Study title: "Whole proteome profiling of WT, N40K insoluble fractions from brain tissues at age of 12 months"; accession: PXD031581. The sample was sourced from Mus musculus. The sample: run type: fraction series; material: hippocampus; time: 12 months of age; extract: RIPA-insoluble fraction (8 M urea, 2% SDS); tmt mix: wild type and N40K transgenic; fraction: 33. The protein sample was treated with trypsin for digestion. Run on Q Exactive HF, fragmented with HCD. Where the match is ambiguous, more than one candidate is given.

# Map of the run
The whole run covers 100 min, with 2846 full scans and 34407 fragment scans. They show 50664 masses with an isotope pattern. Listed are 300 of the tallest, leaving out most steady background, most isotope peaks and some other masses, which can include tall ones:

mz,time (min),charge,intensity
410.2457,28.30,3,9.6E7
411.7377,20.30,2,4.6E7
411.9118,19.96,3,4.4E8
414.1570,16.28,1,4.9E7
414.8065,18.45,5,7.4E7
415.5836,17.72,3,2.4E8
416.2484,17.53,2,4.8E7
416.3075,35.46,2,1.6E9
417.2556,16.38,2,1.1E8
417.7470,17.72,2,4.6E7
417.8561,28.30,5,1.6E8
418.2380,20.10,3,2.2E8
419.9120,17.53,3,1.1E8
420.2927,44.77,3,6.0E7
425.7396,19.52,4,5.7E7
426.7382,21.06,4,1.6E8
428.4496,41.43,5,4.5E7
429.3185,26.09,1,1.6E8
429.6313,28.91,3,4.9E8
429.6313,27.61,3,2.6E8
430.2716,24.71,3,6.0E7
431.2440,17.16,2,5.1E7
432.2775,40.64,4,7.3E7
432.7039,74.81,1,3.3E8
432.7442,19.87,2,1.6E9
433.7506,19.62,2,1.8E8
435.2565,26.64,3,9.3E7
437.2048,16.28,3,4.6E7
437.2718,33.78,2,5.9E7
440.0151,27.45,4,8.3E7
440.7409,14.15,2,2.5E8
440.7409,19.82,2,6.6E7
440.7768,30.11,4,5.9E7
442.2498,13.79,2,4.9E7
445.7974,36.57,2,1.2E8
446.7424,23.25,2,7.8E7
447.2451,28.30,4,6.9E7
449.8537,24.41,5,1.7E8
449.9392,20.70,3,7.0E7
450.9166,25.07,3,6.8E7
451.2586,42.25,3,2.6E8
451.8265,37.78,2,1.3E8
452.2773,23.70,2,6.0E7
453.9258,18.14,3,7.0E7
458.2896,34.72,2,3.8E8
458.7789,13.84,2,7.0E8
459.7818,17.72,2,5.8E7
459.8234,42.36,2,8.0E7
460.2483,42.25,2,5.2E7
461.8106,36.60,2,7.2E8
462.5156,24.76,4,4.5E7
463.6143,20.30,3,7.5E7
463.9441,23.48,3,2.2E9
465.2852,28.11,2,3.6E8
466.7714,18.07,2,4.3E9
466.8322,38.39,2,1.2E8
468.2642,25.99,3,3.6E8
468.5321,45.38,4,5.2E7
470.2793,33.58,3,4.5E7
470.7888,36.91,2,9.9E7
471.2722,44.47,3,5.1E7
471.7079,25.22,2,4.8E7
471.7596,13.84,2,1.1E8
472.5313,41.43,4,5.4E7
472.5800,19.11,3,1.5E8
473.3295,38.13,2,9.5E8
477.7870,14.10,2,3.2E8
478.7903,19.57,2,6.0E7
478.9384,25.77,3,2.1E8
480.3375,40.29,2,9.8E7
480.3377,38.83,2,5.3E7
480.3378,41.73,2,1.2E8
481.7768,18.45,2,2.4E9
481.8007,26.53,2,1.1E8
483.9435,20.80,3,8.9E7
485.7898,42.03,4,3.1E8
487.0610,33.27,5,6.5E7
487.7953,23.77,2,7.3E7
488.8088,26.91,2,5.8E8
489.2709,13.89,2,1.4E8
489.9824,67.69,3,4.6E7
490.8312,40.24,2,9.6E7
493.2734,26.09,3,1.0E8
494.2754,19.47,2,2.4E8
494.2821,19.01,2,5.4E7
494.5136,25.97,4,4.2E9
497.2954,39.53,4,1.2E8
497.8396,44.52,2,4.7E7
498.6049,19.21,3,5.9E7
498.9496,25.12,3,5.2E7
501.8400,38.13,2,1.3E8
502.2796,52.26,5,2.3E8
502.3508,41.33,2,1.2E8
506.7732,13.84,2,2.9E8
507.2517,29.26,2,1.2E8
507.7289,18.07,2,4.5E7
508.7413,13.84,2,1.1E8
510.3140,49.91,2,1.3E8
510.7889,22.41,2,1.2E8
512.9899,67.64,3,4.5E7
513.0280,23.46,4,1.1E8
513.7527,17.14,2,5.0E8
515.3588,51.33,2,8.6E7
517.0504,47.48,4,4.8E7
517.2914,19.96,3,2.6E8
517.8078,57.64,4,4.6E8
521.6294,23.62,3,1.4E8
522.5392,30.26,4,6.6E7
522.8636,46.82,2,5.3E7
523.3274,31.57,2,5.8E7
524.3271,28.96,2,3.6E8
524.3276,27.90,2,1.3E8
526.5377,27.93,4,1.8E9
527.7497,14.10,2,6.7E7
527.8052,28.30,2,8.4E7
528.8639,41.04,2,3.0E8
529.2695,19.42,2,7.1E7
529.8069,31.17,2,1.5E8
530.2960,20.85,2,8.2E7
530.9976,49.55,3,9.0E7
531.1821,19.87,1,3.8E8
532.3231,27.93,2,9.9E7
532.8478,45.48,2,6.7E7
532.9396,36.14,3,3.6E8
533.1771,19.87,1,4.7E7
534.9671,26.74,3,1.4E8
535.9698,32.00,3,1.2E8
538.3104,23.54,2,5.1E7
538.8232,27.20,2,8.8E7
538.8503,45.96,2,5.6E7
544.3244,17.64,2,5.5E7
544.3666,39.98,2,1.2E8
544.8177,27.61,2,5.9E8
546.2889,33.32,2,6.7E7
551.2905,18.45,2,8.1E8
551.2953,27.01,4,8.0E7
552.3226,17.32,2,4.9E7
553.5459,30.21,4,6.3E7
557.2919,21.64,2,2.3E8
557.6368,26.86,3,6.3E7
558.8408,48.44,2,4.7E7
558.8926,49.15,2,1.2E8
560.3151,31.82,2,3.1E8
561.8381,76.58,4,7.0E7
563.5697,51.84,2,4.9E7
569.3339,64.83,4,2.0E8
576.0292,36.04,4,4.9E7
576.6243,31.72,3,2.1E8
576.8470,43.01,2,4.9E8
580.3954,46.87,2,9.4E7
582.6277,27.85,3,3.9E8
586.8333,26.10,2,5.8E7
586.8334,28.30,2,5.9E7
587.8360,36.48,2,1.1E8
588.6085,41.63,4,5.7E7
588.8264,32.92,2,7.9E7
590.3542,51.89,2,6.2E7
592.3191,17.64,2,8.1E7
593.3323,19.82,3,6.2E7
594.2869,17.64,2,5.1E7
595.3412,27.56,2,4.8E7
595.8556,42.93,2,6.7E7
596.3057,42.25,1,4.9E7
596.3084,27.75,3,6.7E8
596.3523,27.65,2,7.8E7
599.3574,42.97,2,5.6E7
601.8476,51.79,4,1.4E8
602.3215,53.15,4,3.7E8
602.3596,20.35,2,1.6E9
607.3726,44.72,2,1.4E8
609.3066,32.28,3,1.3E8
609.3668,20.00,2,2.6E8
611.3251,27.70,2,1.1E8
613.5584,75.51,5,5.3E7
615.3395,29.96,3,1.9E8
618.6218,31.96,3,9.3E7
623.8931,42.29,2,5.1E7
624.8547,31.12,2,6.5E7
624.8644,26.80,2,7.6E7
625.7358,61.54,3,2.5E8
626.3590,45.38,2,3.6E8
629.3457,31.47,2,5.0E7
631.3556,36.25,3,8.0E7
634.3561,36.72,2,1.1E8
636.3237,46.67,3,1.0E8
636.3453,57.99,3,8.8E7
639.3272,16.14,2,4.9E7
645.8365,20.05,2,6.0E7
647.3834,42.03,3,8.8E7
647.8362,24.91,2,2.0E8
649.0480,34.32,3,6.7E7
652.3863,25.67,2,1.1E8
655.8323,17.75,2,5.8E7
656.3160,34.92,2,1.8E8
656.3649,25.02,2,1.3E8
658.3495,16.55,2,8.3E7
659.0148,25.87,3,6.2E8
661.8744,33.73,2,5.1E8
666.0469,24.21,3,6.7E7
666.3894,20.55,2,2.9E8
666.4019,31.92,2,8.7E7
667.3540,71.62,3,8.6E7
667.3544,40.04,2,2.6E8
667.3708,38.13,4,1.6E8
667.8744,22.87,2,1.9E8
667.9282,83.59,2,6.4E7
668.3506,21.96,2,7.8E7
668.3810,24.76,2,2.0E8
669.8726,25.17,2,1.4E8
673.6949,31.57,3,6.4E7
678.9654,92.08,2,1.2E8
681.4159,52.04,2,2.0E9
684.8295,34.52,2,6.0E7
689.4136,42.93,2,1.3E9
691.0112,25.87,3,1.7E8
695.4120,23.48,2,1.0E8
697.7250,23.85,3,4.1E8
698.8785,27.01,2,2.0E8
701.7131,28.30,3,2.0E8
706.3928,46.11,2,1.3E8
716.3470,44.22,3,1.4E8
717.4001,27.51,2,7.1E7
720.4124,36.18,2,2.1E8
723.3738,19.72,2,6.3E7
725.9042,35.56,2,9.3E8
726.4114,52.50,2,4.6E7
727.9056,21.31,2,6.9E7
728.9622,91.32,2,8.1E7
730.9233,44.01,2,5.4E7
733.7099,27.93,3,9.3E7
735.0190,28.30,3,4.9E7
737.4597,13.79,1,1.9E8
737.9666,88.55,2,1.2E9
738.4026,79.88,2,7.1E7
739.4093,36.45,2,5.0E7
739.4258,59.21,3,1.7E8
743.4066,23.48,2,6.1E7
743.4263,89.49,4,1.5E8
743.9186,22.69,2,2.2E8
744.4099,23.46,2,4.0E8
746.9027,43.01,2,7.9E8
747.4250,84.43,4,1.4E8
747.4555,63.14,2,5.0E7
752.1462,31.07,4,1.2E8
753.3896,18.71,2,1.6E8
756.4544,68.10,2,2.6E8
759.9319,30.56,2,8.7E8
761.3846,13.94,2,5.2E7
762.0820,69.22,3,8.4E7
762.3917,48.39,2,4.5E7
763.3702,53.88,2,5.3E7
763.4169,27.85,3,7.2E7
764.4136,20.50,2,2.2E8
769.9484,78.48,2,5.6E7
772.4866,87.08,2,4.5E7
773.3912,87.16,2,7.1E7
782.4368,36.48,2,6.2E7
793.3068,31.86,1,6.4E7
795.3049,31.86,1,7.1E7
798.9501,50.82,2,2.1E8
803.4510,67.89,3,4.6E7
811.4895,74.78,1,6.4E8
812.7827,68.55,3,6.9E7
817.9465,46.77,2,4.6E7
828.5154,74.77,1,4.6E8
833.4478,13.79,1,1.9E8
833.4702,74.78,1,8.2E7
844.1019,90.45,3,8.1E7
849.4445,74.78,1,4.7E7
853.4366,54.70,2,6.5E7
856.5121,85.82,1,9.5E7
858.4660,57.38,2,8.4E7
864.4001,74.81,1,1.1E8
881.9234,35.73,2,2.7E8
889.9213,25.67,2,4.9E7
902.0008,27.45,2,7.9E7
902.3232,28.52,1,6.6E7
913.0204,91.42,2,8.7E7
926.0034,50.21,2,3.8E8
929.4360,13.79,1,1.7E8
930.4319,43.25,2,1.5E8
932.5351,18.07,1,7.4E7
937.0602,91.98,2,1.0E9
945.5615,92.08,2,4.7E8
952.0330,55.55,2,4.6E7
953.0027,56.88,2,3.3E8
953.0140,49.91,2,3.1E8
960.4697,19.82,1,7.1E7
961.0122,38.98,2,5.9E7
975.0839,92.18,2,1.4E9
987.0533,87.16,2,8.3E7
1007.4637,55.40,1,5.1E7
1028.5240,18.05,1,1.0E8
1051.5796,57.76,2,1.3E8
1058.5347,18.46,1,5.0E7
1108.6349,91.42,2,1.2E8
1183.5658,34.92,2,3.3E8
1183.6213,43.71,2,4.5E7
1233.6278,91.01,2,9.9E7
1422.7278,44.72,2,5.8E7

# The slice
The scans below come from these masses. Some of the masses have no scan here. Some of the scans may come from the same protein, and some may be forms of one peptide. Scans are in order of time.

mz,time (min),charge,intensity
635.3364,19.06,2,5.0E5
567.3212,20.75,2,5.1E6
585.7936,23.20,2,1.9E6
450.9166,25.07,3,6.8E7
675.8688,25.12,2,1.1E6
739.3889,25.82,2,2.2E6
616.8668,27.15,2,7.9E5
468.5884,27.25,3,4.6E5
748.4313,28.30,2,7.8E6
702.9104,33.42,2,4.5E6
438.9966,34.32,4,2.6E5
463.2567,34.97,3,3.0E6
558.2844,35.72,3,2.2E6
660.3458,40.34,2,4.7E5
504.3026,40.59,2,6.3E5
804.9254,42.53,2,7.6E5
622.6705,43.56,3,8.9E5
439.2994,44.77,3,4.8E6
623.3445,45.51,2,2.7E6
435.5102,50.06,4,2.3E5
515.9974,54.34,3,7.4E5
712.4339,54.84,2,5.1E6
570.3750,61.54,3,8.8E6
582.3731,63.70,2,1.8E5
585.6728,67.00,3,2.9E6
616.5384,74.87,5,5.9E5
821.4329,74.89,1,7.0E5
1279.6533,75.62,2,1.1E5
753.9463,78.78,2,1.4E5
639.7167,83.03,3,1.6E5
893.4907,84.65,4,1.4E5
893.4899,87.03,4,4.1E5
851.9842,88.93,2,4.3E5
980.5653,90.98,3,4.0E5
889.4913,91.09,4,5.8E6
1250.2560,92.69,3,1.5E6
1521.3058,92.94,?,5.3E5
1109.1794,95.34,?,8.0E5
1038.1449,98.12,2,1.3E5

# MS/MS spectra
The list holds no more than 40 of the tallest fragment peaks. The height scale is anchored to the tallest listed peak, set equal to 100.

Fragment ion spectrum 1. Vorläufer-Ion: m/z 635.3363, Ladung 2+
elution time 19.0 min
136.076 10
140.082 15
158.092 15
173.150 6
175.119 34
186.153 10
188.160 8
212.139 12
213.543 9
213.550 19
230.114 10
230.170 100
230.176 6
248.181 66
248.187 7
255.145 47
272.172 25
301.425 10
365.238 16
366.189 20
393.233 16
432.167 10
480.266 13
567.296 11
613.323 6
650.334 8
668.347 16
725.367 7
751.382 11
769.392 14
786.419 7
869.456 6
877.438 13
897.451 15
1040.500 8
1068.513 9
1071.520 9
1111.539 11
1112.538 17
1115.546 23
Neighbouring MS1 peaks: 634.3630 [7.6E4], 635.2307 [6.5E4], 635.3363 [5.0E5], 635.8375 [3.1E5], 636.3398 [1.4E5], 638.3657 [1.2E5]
Peak assignments:
175.119: y1
272.172: y2
877.438: y8
393.233: b1
480.266: b2
567.296: b3
668.347: b4
769.392: b5
897.451: b6
158.092: y1-NH3
255.145: y2-NH3
650.334: b4-H2O
751.382: b5-H2O
365.238: a1
869.456: a6
136.076: immonium Y
230.170: tag ion
Assignment: (tmt)-YSSTTQTPR (99%)
Source protein: a variant or close relative of Centrosomal protein of 170 kDa protein B (Cep170b, Q80U49)

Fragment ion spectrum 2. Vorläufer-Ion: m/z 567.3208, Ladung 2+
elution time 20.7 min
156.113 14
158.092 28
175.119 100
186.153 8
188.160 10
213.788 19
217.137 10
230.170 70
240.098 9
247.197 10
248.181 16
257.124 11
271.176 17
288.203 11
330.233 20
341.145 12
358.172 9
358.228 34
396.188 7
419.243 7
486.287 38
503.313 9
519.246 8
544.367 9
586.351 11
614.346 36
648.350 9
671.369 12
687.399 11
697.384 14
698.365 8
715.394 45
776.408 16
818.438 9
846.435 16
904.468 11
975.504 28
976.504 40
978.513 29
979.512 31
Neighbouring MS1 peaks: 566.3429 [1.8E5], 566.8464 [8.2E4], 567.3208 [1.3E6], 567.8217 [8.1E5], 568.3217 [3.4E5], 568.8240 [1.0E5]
Peak assignments:
175.119: y1
288.203: y2
419.243: y3
648.350: y5
776.408: y6
358.228: b1
486.287: b2
614.346: b3
715.394: b4
846.435: b5
158.092: y1-NH3
271.176: y2-NH3
697.384: b4-H2O
698.365: b4-NH3
330.233: a1
586.351: a3
687.399: a4
818.438: a5
257.124: int. QQ
358.172: int. QQT
230.170: tag ion
Assignment: (tmt)-QQQTMLR (99%)
Source protein: Phosphofurin acidic cluster sorting protein 1 (Pacs1, Q8K212)

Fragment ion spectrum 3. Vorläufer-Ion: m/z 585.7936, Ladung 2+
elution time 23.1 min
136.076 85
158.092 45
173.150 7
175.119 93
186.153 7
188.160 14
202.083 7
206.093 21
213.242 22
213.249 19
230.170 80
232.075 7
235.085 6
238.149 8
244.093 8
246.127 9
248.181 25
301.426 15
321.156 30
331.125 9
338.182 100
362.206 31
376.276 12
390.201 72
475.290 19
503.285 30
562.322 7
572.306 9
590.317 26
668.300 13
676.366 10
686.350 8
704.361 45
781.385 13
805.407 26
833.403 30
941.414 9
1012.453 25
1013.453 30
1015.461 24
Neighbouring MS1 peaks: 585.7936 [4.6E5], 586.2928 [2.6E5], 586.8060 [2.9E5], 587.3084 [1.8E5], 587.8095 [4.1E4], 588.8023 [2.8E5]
Peak assignments:
175.119: y1
338.182: y2
668.300: y5
781.385: y6
390.201: b1
503.285: b2
590.317: b3
704.361: b4
833.403: b5
158.092: y1-NH3
321.156: y2-NH3
572.306: b3-H2O
686.350: b4-H2O
362.206: a1
475.290: a2
562.322: a3
676.366: a4
805.407: a5
202.083: int. SN
244.093: int. NE
331.125: int. SNE
136.076: immonium Y
230.170: tag ion
Assignment: (tmt)-C(cam)ISNEYR (99%)
Source protein: Adhesion G protein-coupled receptor B3 (Adgrb3, Q80ZF8)

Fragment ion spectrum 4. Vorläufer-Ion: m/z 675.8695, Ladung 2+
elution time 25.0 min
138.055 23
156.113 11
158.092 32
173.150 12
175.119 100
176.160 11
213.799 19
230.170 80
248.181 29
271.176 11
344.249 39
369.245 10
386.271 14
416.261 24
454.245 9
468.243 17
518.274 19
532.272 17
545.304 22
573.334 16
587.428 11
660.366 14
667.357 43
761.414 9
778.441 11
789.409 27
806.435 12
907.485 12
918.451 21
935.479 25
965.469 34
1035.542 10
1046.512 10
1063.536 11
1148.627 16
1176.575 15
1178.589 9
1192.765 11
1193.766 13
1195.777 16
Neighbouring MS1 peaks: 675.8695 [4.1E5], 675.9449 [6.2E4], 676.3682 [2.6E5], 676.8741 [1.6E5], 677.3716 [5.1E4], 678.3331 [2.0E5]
Peak assignments:
175.119: y1
416.261: y3
545.304: y4
965.469: y8
386.271: b1
806.435: b5
935.479: b6
468.243: b6^2+
1063.536: b7
532.272: b7^2+
158.092: y1-NH3
271.176: y2-NH3
573.334: b3-NH3
660.366: b4-NH3
789.409: b5-NH3
918.451: b6-NH3
1046.512: b7-NH3
778.441: a5
907.485: a6
1035.542: a7
667.357: prec-NH3^2+
230.170: tag ion
Assignment: (tmt)-RGFSEEQLR (99%)
Source protein: Transgelin-3 (Tagln3, Q9R1Q8)

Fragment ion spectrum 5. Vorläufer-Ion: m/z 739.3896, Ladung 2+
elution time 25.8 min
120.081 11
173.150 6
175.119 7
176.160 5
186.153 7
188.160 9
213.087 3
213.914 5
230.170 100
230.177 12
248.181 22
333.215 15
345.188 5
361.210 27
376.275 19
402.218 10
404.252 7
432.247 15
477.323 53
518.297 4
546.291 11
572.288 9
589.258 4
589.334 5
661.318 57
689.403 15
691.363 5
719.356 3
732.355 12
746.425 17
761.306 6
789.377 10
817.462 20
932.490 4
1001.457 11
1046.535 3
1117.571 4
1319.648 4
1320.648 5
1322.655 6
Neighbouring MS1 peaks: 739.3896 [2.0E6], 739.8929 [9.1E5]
Peak assignments:
376.275: y1
477.323: y2
689.403: y4
746.425: y5
817.462: y6
932.490: y7
1046.535: y8
1117.571: y9
361.210: b1
432.247: b2
546.291: b3
661.318: b4
732.355: b5
789.377: b6
1001.457: b8
333.215: a1
404.252: a2
518.297: a3
213.087: int. PD
230.170: tag ion
Assignment: (tmt)-MANDAGPDTK(tmt) (99%)
Source protein: ATP-dependent RNA helicase DDX18 (Ddx18, Q8K363)

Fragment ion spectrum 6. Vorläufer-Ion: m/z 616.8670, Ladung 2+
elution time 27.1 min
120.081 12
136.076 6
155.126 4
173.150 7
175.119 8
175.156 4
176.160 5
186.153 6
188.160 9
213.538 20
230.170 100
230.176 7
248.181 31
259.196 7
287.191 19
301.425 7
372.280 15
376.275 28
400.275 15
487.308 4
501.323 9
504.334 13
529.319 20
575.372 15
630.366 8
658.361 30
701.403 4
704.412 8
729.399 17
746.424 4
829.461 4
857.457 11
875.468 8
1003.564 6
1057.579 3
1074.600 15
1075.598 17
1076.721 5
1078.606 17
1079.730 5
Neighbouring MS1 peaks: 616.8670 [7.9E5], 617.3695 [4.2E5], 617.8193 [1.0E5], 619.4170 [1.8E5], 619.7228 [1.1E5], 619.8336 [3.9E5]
Peak assignments:
376.275: y1
504.334: y2
575.372: y3
704.412: y4
287.191: b1
400.275: b2
529.319: b3
658.361: b4
729.399: b5
857.457: b6
487.308: y2-NH3
259.196: a1
372.280: a2
501.323: a3
630.366: a4
701.403: a5
829.461: a6
230.170: tag ion
Assignment: (tmt)-GLEEAQK(tmt) (99%)
Source protein: Plexin-C1 (Plxnc1, Q9QZC2)

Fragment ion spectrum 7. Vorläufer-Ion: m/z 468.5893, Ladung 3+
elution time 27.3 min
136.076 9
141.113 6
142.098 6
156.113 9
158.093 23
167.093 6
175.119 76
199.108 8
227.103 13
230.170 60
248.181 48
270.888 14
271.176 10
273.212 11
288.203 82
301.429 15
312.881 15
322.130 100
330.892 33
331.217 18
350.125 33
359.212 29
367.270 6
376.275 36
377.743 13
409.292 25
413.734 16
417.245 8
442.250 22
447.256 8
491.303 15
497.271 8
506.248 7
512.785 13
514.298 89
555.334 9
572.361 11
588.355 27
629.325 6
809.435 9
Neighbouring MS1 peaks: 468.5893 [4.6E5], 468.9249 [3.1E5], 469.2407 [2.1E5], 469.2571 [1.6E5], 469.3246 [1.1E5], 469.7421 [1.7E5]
Peak assignments:
175.119: y1
288.203: y2
417.245: y3
514.298: y4
629.325: y5
359.212: b1
506.248: b2
158.093: y1-NH3
271.176: y2-NH3
497.271: y4-NH3
442.250: b2-CH4SO
555.334: b3-CH4SO
331.217: a1
447.256: prec-CH4SO^3+
230.170: tag ion
Assignment: (tmt)-EM(ox)LRDPELR (99%)
Source protein: Serine/threonine-protein kinase MRCK beta (Cdc42bpb, Q7TT50)

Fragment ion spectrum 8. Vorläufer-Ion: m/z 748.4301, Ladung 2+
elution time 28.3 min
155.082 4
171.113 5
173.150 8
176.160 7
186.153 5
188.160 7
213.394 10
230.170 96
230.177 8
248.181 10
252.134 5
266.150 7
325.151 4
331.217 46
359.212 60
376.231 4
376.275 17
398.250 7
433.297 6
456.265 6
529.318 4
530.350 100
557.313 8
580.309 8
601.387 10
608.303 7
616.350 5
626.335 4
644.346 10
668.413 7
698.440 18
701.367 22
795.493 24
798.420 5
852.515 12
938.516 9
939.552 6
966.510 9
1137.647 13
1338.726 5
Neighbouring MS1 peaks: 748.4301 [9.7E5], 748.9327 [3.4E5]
Peak assignments:
376.275: y1
433.297: y2
530.350: y3
601.387: y4
698.440: y5
795.493: y6
398.250: y6^2+
852.515: y7
939.552: y8
1137.647: y10
359.212: b1
456.265: b2
557.313: b3
644.346: b4
701.367: b5
798.420: b6
966.510: b8
626.335: b4-H2O
331.217: a1
529.318: a3
616.350: a4
938.516: a8
155.082: int. GP
252.134: int. GPP
266.150: int. PPA
230.170: tag ion
Assignment: (tmt)-EPTSGPPAPGK(tmt) (99%)
Source protein: Centrosomal protein of 170 kDa protein B (Cep170b, Q80U49)

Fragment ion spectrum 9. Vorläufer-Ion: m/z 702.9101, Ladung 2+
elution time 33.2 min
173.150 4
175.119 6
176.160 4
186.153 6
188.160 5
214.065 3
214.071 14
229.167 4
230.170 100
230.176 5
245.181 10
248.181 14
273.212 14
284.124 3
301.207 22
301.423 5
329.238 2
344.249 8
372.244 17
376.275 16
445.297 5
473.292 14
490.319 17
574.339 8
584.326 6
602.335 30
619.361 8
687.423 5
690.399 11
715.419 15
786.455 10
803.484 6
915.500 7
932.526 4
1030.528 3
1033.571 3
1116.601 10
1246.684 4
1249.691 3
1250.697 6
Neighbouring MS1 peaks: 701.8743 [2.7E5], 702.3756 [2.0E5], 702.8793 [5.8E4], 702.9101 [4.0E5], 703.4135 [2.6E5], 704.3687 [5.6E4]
Peak assignments:
376.275: y1
490.319: y2
619.361: y3
690.399: y4
803.484: y5
932.526: y6
1033.571: y7
301.207: b1
372.244: b2
473.292: b3
602.335: b4
715.419: b5
786.455: b6
915.500: b7
584.326: b4-H2O
273.212: a1
344.249: a2
445.297: a3
574.339: a4
687.423: a5
230.170: tag ion
Assignment: (tmt)-AATELAENK(tmt) (99%)
Source protein: Microtubule-actin cross-linking factor 1, isoforms 1/2/3/4 (Macf1, Q9QXZ0)

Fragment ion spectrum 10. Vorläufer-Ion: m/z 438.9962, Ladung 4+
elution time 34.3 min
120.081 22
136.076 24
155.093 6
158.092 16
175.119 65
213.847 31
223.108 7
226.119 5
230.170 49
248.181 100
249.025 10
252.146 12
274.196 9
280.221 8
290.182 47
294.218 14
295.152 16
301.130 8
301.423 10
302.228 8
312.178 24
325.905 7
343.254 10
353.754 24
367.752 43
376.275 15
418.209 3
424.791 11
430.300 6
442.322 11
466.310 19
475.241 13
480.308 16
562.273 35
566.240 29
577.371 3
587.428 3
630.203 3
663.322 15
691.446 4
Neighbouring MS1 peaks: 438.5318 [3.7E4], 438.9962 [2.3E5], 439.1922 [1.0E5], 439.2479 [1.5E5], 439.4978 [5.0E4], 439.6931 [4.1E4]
Peak assignments:
175.119: y1
312.178: y2
475.241: y3
562.273: y4
663.322: y5
587.428: b1
294.218: b1^2+
367.752: b2^2+
480.308: b4^2+
158.092: y1-NH3
295.152: y2-NH3
226.119: int. PQ
301.130: int. YH
120.081: immonium F
136.076: immonium Y
230.170: tag ion
Assignment: (tmt)-K(tmt)FPQMTSYHR (99%)
Source protein: R3H domain-containing protein 2 (R3hdm2, Q80TM6)

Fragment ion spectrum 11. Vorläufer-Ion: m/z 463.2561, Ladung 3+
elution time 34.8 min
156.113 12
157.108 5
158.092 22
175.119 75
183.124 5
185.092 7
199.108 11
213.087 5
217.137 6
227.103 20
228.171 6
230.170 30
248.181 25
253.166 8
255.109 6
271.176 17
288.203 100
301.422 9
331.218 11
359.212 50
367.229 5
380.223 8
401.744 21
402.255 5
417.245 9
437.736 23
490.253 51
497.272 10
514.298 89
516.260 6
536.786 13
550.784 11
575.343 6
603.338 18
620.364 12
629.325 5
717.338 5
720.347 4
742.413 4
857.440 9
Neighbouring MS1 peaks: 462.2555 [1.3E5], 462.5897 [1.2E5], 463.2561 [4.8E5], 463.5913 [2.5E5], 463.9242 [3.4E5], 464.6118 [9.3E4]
Against scan 7, this peptide measures about 16.00 Da lighter. Shared peaks include that scan's b1, y1, y2, y3, y4 and y5. Moved by the same mass: scan 7's b2 to 490.253.
Peak assignments:
175.119: y1
288.203: y2
417.245: y3
514.298: y4
629.325: y5
359.212: b1
490.253: b2
603.338: b3
380.223: b4^2+
437.736: b5^2+
550.784: b7^2+
157.108: y1-H2O
158.092: y1-NH3
271.176: y2-NH3
497.272: y4-NH3
742.413: b4-NH3
857.440: b5-NH3
331.218: a1
575.343: a3
185.092: int. DP-CO
199.108: int. PE-CO
213.087: int. DP
227.103: int. PE
516.260: int. MLRD
230.170: tag ion
Assignment: (tmt)-EMLRDPELR (99%)
Source protein: Serine/threonine-protein kinase MRCK beta (Cdc42bpb, Q7TT50)

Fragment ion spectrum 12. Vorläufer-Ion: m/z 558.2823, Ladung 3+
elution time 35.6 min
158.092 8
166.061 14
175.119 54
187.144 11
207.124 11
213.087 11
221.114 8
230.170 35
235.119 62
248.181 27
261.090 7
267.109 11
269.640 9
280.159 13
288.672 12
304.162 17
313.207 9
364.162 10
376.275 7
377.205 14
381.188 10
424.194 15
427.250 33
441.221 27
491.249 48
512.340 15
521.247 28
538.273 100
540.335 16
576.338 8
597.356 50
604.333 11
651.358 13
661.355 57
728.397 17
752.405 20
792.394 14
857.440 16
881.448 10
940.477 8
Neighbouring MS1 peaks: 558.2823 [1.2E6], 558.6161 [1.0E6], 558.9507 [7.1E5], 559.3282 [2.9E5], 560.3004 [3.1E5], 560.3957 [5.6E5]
Peak assignments:
175.119: y1
304.162: y2
441.221: y3
221.114: y3^2+
538.273: y4
269.640: y4^2+
651.358: y5
752.405: y6
881.448: y7
377.205: b1
491.249: b2
604.333: b3
661.355: b4
792.394: b5
158.092: y1-NH3
424.194: y3-NH3
521.247: y4-NH3
427.250: b2-CH4SO
540.335: b3-CH4SO
597.356: b4-CH4SO
728.397: b5-CH4SO
857.440: b6-CH4SO
576.338: a3
207.124: int. PH-CO
235.119: int. PH
261.090: int. ME
267.109: int. HE
364.162: int. PHE
230.170: tag ion
Assignment: (tmt)-M(ox)NIGMETLPHER (99%)
Source protein: Adhesion G protein-coupled receptor B3 (Adgrb3, Q80ZF8)

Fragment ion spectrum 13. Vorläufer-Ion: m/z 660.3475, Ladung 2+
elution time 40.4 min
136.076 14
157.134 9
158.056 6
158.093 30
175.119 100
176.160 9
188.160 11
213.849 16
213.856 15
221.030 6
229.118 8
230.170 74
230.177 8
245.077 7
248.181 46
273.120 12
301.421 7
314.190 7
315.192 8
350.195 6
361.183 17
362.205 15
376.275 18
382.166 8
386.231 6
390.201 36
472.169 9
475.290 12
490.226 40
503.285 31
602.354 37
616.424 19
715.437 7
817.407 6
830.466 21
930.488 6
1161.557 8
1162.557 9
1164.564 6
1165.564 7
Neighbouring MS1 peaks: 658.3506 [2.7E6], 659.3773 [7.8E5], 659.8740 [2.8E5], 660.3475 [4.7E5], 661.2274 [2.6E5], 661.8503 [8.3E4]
Peak assignments:
175.119: y1
361.183: y3
490.226: y4
817.407: y7
930.488: y8
390.201: b1
503.285: b2
602.354: b3
715.437: b4
830.466: b5
158.093: y1-NH3
273.120: y2-NH3
362.205: a1
475.290: a2
229.118: int. ID
245.077: int. DE
230.170: tag ion
Assignment: (tmt)-C(cam)LVIDEADR (99%)
Source protein: ATP-dependent RNA helicase DDX18 (Ddx18, Q8K363) (or a close relative)

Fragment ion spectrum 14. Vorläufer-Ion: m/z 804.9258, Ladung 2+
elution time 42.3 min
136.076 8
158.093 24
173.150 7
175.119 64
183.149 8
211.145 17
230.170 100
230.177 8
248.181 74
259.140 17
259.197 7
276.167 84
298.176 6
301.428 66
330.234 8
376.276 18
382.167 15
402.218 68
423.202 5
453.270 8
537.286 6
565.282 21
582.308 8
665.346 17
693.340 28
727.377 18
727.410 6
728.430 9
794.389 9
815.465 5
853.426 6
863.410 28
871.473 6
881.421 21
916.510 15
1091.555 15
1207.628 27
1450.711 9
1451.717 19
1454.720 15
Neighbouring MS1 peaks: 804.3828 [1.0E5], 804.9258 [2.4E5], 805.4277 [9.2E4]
Peak assignments:
175.119: y1
276.167: y2
728.430: y6
815.465: y7
916.510: y8
1207.628: y10
402.218: b2
565.282: b3
693.340: b4
794.389: b5
881.421: b6
1091.555: b8
158.093: y1-NH3
259.140: y2-NH3
863.410: b6-H2O
259.197: a1
537.286: a3
665.346: a4
853.426: a6
183.149: int. PL-CO
211.145: int. PL
298.176: int. SPL
453.270: int. PLLE
136.076: immonium Y
230.170: tag ion
Assignment: (tmt)-GDYQTSPLLETR (99%)
Source protein: Scinderin (Scin, Q60604)

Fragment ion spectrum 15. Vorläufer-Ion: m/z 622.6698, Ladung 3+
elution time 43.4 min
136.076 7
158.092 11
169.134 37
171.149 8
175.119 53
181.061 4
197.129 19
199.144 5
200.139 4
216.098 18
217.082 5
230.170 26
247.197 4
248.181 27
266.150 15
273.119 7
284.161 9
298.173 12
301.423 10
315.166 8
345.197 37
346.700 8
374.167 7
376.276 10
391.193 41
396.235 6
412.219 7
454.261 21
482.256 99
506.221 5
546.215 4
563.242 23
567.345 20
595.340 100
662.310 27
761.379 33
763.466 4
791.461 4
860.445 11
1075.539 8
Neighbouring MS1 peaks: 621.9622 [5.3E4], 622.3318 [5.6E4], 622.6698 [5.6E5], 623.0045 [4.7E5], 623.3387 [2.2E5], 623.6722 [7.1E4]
Peak assignments:
175.119: y1
391.193: y3
506.221: y4
563.242: y5
662.310: y6
761.379: y7
860.445: y8
1075.539: y10
345.197: b1
482.256: b2
595.340: b3
298.173: b3^2+
346.700: b4^2+
791.461: b5
396.235: b5^2+
158.092: y1-NH3
273.119: y2-NH3
374.167: y3-NH3
546.215: y5-NH3
454.261: a2
567.345: a3
763.466: a5
169.134: int. PV-CO
171.149: int. VV-CO
197.129: int. PV
199.144: int. VV
216.098: int. SQ
217.082: int. DT
266.150: int. PVS-H2O
284.161: int. PVS
315.166: int. VSQ
412.219: int. PVSQ
230.170: tag ion
Assignment: (tmt)-DHLPVSQVVVGDTDR (99%)
Source protein: Contactin-associated protein-like 2 (Cntnap2, Q9CPW0)

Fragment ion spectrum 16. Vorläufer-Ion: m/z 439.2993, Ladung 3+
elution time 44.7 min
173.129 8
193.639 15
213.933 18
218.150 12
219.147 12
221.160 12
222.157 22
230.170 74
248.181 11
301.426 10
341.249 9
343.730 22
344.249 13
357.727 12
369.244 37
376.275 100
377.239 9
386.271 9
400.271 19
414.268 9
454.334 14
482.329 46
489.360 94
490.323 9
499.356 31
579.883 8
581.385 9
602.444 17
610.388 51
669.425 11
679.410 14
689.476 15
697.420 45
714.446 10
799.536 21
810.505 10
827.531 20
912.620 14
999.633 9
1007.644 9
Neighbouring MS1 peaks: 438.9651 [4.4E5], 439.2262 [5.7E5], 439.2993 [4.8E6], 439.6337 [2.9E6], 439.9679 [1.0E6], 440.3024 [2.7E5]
Peak assignments:
376.275: y1
489.360: y2
602.444: y3
689.476: y4
386.271: b1
193.639: b1^2+
499.356: b2
714.446: b4
357.727: b4^2+
827.531: b5
414.268: b5^2+
482.329: b2-NH3
610.388: b3-NH3
697.420: b4-NH3
810.505: b5-NH3
799.536: a5
230.170: tag ion
Assignment: (tmt)-RLQSIIK(tmt) (45%); else (tmt)-RLQSLLK(tmt) (45%); else (tmt)-RLQSLIK(tmt) (10%)
Mass alone cannot separate the I and L versions.
Source protein: Reticulocalbin-2 (Rcn2, Q8BP92) (or a close relative)

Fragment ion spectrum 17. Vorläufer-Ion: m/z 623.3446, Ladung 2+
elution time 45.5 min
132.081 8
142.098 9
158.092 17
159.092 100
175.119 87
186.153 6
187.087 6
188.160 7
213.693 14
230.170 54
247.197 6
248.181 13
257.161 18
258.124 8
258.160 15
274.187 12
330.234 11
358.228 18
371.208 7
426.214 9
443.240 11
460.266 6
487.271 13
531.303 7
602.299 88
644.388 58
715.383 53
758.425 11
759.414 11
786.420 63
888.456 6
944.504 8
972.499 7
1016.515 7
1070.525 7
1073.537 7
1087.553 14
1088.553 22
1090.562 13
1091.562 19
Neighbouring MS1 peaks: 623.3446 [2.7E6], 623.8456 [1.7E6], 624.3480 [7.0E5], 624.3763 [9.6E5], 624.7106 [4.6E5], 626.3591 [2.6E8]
Peak assignments:
175.119: y1
274.187: y2
460.266: y3
531.303: y4
644.388: y5
759.414: y6
888.456: y7
358.228: b1
487.271: b2
602.299: b3
715.383: b4
786.420: b5
972.499: b6
158.092: y1-NH3
257.161: y2-NH3
443.240: y3-NH3
371.208: y6-H2O^2+
330.234: a1
758.425: a5
944.504: a6
258.124: int. AW
159.092: immonium W
230.170: tag ion
Assignment: (tmt)-QEDLAWVR (99%)
Source protein: Centrosomal protein of 170 kDa protein B (Cep170b, Q80U49)

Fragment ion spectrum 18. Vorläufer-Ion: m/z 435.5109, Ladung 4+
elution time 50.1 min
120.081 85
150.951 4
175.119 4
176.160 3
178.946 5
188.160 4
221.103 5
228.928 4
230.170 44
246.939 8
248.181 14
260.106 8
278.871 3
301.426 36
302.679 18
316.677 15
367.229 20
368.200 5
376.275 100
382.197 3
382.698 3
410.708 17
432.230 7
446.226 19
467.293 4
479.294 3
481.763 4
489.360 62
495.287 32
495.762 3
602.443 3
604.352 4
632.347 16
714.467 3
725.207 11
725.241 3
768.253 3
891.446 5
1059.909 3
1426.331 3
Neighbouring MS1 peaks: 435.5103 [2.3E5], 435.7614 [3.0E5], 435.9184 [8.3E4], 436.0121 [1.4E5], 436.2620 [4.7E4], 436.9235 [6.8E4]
Peak assignments:
376.275: y1
489.360: y2
602.443: y3
367.229: b1
495.287: b2
632.347: b3
316.677: b3^2+
382.197: b4^2+
410.708: b5^2+
891.446: b6
446.226: b6^2+
495.762: b7^2+
467.293: a2
604.352: a3
260.106: int. MGA
120.081: immonium F
230.170: tag ion
Assignment: (tmt)-HQHMGAVFLLK(tmt) (99%)
Source protein: Integrin alpha-3 (Itga3, Q62470)

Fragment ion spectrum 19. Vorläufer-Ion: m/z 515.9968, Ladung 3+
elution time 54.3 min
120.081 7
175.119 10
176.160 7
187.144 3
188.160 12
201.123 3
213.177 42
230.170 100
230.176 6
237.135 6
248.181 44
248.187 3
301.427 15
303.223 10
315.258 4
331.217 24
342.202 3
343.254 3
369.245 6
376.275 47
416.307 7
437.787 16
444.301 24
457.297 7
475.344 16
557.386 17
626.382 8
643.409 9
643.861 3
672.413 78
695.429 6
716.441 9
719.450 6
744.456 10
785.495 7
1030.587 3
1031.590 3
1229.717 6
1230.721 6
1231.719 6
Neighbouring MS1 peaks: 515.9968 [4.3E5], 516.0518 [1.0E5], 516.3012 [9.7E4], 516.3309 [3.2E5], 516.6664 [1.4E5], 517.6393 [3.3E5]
Peak assignments:
376.275: y1
437.787: y5^2+
331.217: b1
444.301: b2
557.386: b3
672.413: b4
785.495: b5
643.409: y3-NH3
744.456: y4-NH3
303.223: a1
416.307: a2
342.202: int. LLD
230.170: tag ion
Assignment: (tmt)-TLLDLTQRK(tmt) (99%)
Source protein: Adhesion G protein-coupled receptor B3 (Adgrb3, Q80ZF8)

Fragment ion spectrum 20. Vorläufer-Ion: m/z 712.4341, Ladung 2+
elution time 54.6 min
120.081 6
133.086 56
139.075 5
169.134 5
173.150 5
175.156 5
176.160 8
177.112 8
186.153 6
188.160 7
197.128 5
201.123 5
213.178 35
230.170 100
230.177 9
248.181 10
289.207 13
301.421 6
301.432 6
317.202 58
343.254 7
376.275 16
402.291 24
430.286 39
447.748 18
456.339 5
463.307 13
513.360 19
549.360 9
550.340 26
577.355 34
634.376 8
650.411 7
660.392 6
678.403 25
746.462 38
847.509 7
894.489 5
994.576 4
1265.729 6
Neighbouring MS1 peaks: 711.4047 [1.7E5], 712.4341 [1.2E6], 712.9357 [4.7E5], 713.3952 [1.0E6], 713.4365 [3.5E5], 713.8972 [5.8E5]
Peak assignments:
376.275: y1
463.307: y2
550.340: y3
746.462: y5
847.509: y6
994.576: y7
317.202: b1
430.286: b2
577.355: b3
678.403: b4
660.392: b4-H2O
289.207: a1
402.291: a2
549.360: a3
650.411: a4
169.134: int. PV-CO
197.128: int. PV
120.081: immonium F
230.170: tag ion
Assignment: (tmt)-SIFTPVSSK(tmt) (99%)
Source protein: Adhesion G protein-coupled receptor B3 (Adgrb3, Q80ZF8)

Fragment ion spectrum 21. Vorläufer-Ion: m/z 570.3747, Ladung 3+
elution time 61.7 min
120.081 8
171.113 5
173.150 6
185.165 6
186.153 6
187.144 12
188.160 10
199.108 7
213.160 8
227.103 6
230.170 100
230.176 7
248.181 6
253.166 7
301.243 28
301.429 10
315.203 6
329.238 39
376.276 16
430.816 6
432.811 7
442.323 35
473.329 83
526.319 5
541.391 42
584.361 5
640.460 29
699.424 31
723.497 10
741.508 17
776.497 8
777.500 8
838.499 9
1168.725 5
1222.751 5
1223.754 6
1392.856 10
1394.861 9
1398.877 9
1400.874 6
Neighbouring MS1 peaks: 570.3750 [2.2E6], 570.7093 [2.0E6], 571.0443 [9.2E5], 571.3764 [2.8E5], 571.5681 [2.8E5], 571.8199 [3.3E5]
Peak assignments:
376.276: y1
473.329: y2
699.424: y4
1168.725: y8
329.238: b1
442.323: b2
541.391: b3
640.460: b4
741.508: b5
584.361: y3-H2O
838.499: y5-NH3
723.497: b5-H2O
301.243: a1
185.165: int. IV-CO
199.108: int. PE-CO
213.160: int. IV
227.103: int. PE
230.170: tag ion
Assignment: (tmt)-VIVVTIRPEPK(tmt) (99%)
Source protein: Adhesion G protein-coupled receptor B3 (Adgrb3, Q80ZF8)

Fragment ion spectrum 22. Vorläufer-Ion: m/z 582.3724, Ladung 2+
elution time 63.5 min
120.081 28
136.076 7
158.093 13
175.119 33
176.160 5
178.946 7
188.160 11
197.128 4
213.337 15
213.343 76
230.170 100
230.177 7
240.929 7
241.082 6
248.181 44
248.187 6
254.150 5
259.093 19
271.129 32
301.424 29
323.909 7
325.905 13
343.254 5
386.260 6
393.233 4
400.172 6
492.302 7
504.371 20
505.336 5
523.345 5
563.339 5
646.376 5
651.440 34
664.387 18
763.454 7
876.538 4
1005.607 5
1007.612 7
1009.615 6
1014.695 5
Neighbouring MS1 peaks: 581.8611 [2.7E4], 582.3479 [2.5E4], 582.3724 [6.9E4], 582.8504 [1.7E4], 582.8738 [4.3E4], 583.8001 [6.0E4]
Peak assignments:
175.119: y1
386.260: y7^2+
393.233: b1
492.302: b2
563.339: b3
664.387: b4
763.454: b5
876.538: b6
158.093: y1-NH3
646.376: b4-H2O
136.076: immonium Y
230.170: tag ion
Assignment: (tmt)-YVATVLLR (99%)
Source protein: URB2 ribosome biogenesis 2 homolog (S. cerevisiae) (Urb2, E9Q7L1)

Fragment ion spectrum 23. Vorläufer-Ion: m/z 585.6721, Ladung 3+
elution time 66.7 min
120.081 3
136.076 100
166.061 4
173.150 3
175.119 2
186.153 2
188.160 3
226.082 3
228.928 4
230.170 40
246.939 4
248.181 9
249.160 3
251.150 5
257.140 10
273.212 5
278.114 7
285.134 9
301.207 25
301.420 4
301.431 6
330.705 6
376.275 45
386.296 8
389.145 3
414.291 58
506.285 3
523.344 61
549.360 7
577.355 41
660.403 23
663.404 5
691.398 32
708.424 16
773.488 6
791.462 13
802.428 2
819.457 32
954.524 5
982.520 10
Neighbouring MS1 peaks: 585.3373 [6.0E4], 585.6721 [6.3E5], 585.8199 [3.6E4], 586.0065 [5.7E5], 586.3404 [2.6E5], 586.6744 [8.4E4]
Peak assignments:
376.275: y1
523.344: y2
660.403: y3
330.705: y3^2+
773.488: y4
301.207: b1
414.291: b2
577.355: b3
691.398: b4
819.457: b5
982.520: b6
802.428: b5-NH3
273.212: a1
386.296: a2
549.360: a3
663.404: a4
791.462: a5
954.524: a6
251.150: int. IH
257.140: int. HF-CO
278.114: int. YN
285.134: int. HF
120.081: immonium F
136.076: immonium Y
230.170: tag ion
Assignment: (tmt)-ALYNQYIHFK(tmt) (99%)
Source protein: Microtubule-actin cross-linking factor 1, isoforms 1/2/3/4 (Macf1, Q9QXZ0)

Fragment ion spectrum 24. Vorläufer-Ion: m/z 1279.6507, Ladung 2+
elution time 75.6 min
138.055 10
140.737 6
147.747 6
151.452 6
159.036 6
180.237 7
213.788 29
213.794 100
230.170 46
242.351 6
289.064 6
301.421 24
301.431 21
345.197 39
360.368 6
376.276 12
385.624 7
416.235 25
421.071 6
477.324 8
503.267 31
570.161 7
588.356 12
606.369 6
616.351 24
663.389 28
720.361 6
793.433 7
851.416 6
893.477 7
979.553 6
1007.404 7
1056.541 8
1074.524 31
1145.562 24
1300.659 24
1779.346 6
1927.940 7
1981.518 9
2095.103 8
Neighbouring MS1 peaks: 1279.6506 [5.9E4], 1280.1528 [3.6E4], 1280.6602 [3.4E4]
Peak assignments:
376.276: y1
477.324: y2
606.369: y3
663.389: y4
893.477: y6
1056.541: y7
1300.659: y9
345.197: b1
416.235: b2
503.267: b3
616.351: b4
1074.524: b8
1145.562: b9
588.356: y3-H2O
230.170: tag ion
Assignment: (tmt)-DASLTNQDALPFYTEGETK(tmt) (90%)
Source protein: Microtubule-actin cross-linking factor 1, isoforms 1/2/3/4 (Macf1, Q9QXZ0)

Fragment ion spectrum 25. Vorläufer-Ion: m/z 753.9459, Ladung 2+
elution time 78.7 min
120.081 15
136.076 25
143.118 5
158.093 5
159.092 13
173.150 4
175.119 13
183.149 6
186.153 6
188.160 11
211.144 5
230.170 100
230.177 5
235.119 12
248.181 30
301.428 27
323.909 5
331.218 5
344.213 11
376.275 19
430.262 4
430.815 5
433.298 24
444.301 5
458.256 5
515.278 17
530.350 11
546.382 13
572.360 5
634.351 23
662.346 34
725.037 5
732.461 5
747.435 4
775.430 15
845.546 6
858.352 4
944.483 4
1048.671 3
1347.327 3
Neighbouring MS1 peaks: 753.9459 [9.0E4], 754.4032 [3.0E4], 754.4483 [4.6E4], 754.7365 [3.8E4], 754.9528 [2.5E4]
Peak assignments:
376.275: y1
433.298: y2
546.382: y3
732.461: y4
845.546: y5
344.213: b1
458.256: b2
515.278: b3
662.346: b4
775.430: b5
944.483: b6-NH3
430.262: a2
634.351: a4
747.435: a5
120.081: immonium F
159.092: immonium W
230.170: tag ion
Assignment: (tmt)-NNGFIWIGK(tmt) (99%)
Source protein: Scinderin (Scin, Q60604)

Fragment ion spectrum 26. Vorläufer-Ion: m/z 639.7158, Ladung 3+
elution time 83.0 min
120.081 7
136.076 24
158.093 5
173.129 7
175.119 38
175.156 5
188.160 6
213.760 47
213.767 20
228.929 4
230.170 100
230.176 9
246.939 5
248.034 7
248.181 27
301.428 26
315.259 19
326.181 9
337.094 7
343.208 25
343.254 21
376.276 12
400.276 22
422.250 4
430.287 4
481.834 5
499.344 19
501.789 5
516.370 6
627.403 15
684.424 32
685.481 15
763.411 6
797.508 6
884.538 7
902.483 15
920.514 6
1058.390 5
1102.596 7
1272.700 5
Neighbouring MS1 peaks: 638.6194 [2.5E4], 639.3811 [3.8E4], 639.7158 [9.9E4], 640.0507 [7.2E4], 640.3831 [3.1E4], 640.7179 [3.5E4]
Peak assignments:
175.119: y1
343.208: y3
343.254: b1
400.276: b2
499.344: b3
627.403: b4
684.424: b5
797.508: b6
884.538: b7
158.093: y1-NH3
326.181: y3-NH3
902.483: y8-NH3
1102.596: y10-NH3
1272.700: y12-NH3
315.259: a1
136.076: immonium Y
230.170: tag ion
Assignment: (tmt)-LGVQGLSISGYLRPAR at M+1 (99%)
Source protein: Zinc finger ZZ-type and EF-hand domain-containing protein 1 (Zzef1, Q5SSH7)

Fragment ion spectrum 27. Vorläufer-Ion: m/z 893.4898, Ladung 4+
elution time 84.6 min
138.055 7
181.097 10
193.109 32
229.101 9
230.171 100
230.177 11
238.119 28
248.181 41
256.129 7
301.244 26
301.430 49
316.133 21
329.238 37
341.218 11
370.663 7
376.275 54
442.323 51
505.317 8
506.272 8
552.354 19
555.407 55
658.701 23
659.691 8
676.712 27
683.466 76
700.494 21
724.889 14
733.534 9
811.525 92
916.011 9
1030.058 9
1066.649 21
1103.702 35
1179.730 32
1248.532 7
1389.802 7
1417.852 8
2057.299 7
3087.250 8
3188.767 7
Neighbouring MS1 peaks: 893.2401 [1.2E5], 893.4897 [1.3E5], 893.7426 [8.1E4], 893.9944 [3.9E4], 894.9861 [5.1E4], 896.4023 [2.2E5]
Peak assignments:
376.275: y1
733.534: y2
1103.702: y5
552.354: y5^2+
1417.852: y8
329.238: b1
442.323: b2
555.407: b3
683.466: b4
811.525: b5
1066.649: b8
1179.730: b9
301.244: a1
229.101: int. MP
238.119: int. PTG-H2O
256.129: int. PTG
506.272: int. PTGLH
230.171: tag ion
Assignment: (tmt)-VIIQQPTGLHMPM(ox)SMNELSNPC(cam)LK(tmt)K(tmt) at M+1 (25%); else (tmt)-VIIQQPTGLHMPMSM(ox)NELSNPC(cam)LK(tmt)K(tmt) at M+1 (25%); else (tmt)-VIIQQPTGLHM(ox)PMSMNELSNPC(cam)LK(tmt)K(tmt) at M+1 (20%); else (tmt)-VIIQQPTGLHMP(ox)MSMNELSNPC(cam)LK(tmt)K(tmt) at M+1 (10%)
Too few site-determining ions to place the modification firmly.
Source protein: Adhesion G protein-coupled receptor B3 (Adgrb3, Q80ZF8)

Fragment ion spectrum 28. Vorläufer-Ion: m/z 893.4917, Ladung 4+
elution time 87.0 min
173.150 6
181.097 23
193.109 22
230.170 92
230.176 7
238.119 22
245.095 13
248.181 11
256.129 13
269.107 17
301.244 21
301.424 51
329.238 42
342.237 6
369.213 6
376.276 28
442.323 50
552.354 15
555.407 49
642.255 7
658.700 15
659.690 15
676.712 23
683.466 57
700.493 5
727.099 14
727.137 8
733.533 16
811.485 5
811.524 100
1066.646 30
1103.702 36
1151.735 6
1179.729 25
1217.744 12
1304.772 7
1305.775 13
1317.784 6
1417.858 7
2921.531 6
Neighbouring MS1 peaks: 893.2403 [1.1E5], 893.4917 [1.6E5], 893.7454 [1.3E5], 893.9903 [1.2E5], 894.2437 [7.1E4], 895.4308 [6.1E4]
Peak assignments:
376.276: y1
733.533: y2
1103.702: y5
552.354: y5^2+
1217.744: y6
1304.772: y7
1417.858: y8
329.238: b1
442.323: b2
555.407: b3
683.466: b4
811.524: b5
1066.646: b8
1179.729: b9
301.244: a1
1151.735: a9
238.119: int. PTG-H2O
245.095: int. PM(ox)
256.129: int. PTG
269.107: int. HM
369.213: int. PTGL
230.170: tag ion
1305.775: y7 13C
Assignment: (tmt)-VIIQQPTGLHMPM(ox)SMNELSNPC(cam)LK(tmt)K(tmt) at M+1 (30%); else (tmt)-VIIQQPTGLHMPMSM(ox)NELSNPC(cam)LK(tmt)K(tmt) at M+1 (30%); else (tmt)-VIIQQPTGLHM(ox)PMSMNELSNPC(cam)LK(tmt)K(tmt) at M+1 (25%); else (tmt)-VIIQQPTGLHMP(ox)MSMNELSNPC(cam)LK(tmt)K(tmt) at M+1 (10%)
Too few site-determining ions to place the modification firmly.
Source protein: Adhesion G protein-coupled receptor B3 (Adgrb3, Q80ZF8)

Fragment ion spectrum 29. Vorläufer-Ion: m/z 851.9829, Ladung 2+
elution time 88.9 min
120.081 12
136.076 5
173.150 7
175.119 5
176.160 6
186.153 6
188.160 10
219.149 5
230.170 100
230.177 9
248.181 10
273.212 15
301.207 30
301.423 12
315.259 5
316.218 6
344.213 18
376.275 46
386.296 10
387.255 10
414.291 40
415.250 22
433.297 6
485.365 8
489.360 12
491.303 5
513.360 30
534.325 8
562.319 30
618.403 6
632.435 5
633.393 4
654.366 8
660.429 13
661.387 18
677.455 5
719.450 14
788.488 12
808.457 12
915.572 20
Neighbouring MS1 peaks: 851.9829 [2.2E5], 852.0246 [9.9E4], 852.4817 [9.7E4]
Peak assignments:
376.275: y1
491.303: y2
654.366: y3
344.213: b1
415.250: b2
562.319: b3
661.387: b4
808.457: b5
316.218: a1
387.255: a2
534.325: a3
633.393: a4
120.081: immonium F
136.076: immonium Y
230.170: tag ion
Assignment: (tmt)-NAFVFLQYDK(tmt) (99%)
Source protein: Adhesion G protein-coupled receptor B3 (Adgrb3, Q80ZF8)

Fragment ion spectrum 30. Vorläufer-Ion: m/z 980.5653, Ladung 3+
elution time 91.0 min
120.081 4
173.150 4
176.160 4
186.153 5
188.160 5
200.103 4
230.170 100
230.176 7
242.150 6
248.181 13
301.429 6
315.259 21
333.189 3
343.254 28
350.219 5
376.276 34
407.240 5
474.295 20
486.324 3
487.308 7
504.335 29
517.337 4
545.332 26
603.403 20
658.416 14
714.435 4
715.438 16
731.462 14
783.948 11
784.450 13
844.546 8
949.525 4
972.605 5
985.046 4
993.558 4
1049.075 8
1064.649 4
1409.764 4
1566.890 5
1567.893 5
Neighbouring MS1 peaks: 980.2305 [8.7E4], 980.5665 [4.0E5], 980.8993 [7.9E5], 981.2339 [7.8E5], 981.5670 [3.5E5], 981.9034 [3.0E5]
Peak assignments:
376.276: y1
504.335: y2
603.403: y3
731.462: y4
844.546: y5
972.605: y6
343.254: b1
474.295: b2
545.332: b3
658.416: b4
715.438: b5
1566.890: b12
783.948: b12^2+
486.324: y2-H2O
487.308: y2-NH3
714.435: y4-NH3
1064.649: b8-NH3
315.259: a1
517.337: a3
200.103: int. AQ
242.150: int. QL
230.170: tag ion
784.450: b12^2+ 13C
1567.893: b12 13C
Assignment: (tmt)-LMALGPIRLEQDQTTAQLQVQK(tmt) (99%)
Source protein: Microtubule-actin cross-linking factor 1, isoforms 1/2/3/4 (Macf1, Q9QXZ0)

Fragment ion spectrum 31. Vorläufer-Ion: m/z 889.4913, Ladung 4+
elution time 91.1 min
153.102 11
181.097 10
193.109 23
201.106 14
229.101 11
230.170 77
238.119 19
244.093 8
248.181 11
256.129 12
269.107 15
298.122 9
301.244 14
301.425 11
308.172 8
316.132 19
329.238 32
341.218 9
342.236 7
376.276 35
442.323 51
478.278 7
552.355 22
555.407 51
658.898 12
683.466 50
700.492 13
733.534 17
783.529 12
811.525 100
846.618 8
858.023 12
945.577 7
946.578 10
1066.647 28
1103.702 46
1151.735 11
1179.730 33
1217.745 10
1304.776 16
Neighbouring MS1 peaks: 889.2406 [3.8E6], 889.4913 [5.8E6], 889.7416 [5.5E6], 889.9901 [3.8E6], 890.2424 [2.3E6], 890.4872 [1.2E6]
Peak assignments:
376.276: y1
733.534: y2
846.618: y3
1103.702: y5
552.355: y5^2+
1217.745: y6
1304.776: y7
329.238: b1
442.323: b2
555.407: b3
683.466: b4
811.525: b5
1066.647: b8
1179.730: b9
658.898: b10^2+
301.244: a1
783.529: a5
1151.735: a9
201.106: int. MP-CO
229.101: int. MP
238.119: int. PTG-H2O
244.093: int. NE
256.129: int. PTG
269.107: int. HM
298.122: int. PMS-H2O
308.172: int. GLH
316.132: int. PMS
230.170: tag ion
Assignment: (tmt)-VIIQQPTGLHMPMSMNELSNPC(cam)LK(tmt)K(tmt) at M+1 (95%)
Source protein: Adhesion G protein-coupled receptor B3 (Adgrb3, Q80ZF8)

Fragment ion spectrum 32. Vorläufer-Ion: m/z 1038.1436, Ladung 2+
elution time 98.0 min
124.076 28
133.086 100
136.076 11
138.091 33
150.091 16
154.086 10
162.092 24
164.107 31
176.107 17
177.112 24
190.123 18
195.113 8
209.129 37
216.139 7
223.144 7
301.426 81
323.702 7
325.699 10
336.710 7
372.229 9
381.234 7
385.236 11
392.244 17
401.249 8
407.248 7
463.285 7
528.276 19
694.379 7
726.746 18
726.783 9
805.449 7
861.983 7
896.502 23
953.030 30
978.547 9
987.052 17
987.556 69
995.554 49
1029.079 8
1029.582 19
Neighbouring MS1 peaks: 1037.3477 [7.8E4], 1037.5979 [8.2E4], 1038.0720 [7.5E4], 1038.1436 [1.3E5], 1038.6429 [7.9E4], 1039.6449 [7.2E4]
Peak assignments: nothing assigned
Assignment: unknown

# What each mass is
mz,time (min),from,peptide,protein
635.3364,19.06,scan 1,(tmt)-YSSTTQTPR,a variant or close relative of Cep170b
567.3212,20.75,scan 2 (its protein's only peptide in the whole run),(tmt)-QQQTMLR,Pacs1 (rests on one peptide)
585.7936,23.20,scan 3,(tmt)-C(cam)ISNEYR,Adgrb3
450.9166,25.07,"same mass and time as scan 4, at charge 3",(tmt)-RGFSEEQLR,Tagln3
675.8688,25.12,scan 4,(tmt)-RGFSEEQLR,Tagln3
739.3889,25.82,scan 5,(tmt)-MANDAGPDTK(tmt),Ddx18
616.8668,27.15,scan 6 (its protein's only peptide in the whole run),(tmt)-GLEEAQK(tmt),Plxnc1 (rests on one peptide)
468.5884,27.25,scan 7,(tmt)-EM(ox)LRDPELR,Cdc42bpb
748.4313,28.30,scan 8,(tmt)-EPTSGPPAPGK(tmt),Cep170b
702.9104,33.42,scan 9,(tmt)-AATELAENK(tmt),Macf1
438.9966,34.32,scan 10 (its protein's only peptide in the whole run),(tmt)-K(tmt)FPQMTSYHR,R3hdm2 (rests on one peptide)
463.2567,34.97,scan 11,(tmt)-EMLRDPELR,Cdc42bpb
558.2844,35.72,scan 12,(tmt)-M(ox)NIGMETLPHER,Adgrb3
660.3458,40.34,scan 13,(tmt)-C(cam)LVIDEADR,Ddx18 (or a close relative)
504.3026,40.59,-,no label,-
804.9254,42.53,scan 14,(tmt)-GDYQTSPLLETR,Scin
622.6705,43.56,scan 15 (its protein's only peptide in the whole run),(tmt)-DHLPVSQVVVGDTDR,Cntnap2 (rests on one peptide)
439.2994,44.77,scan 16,(tmt)-RLQSIIK(tmt) (I or L uncertain),Rcn2 (or a close relative)
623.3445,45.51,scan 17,(tmt)-QEDLAWVR,Cep170b
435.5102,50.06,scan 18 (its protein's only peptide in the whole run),(tmt)-HQHMGAVFLLK(tmt),Itga3 (rests on one peptide)
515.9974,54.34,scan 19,(tmt)-TLLDLTQRK(tmt),Adgrb3
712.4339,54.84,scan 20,(tmt)-SIFTPVSSK(tmt),Adgrb3
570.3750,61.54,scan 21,(tmt)-VIVVTIRPEPK(tmt),Adgrb3
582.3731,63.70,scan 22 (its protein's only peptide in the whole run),(tmt)-YVATVLLR,Urb2 (rests on one peptide)
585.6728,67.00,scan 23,(tmt)-ALYNQYIHFK(tmt),Macf1
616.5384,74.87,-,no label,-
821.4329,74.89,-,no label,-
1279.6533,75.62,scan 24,(tmt)-DASLTNQDALPFYTEGETK(tmt),Macf1
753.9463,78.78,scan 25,(tmt)-NNGFIWIGK(tmt),Scin
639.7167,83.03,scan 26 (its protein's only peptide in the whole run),(tmt)-LGVQGLSISGYLRPAR at M+1,Zzef1 (rests on one peptide)
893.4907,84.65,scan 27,(tmt)-VIIQQPTGLHMPM(ox)SMNELSNPC(cam)LK(tmt)K(tmt) at M+1 (site uncertain),Adgrb3
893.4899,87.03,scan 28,(tmt)-VIIQQPTGLHMPM(ox)SMNELSNPC(cam)LK(tmt)K(tmt) at M+1 (site uncertain),Adgrb3
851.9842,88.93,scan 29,(tmt)-NAFVFLQYDK(tmt),Adgrb3
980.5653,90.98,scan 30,(tmt)-LMALGPIRLEQDQTTAQLQVQK(tmt),Macf1
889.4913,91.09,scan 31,(tmt)-VIIQQPTGLHMPMSMNELSNPC(cam)LK(tmt)K(tmt) at M+1,Adgrb3
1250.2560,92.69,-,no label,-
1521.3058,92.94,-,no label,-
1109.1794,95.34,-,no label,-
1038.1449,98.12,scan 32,no label,-

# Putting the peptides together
- Scans 1, 8 and 17: 3 peptides of Centrosomal protein of 170 kDa protein B (Cep170b, Q80U49) or of its close relatives.
- Scans 3, 12, 19, 20, 21, 27, 28, 29 and 31: 7 peptides of Adhesion G protein-coupled receptor B3 (Adgrb3, Q80ZF8). These scans cover residues 116-125, 567-573, 601-609, 744-752, 787-797, 1248-1272 and 1328-1339 of its 1522 residues.
- Scans 5 and 13: 2 peptides of ATP-dependent RNA helicase DDX18 (Ddx18, Q8K363). These scans cover residues 118-127 and 319-327 of its 660 residues. 1 of the peptides could also come from a close relative.
- Scans 9, 23, 24 and 30: 4 peptides of Microtubule-actin cross-linking factor 1, isoforms 1/2/3/4 (Macf1, Q9QXZ0). These scans cover residues 351-360, 3025-3043, 3702-3710 and 5653-5674 of its 7354 residues.
- Scans 14 and 25: 2 peptides of Scinderin (Scin, Q60604). These scans cover residues 548-556 and 597-608 of its 715 residues.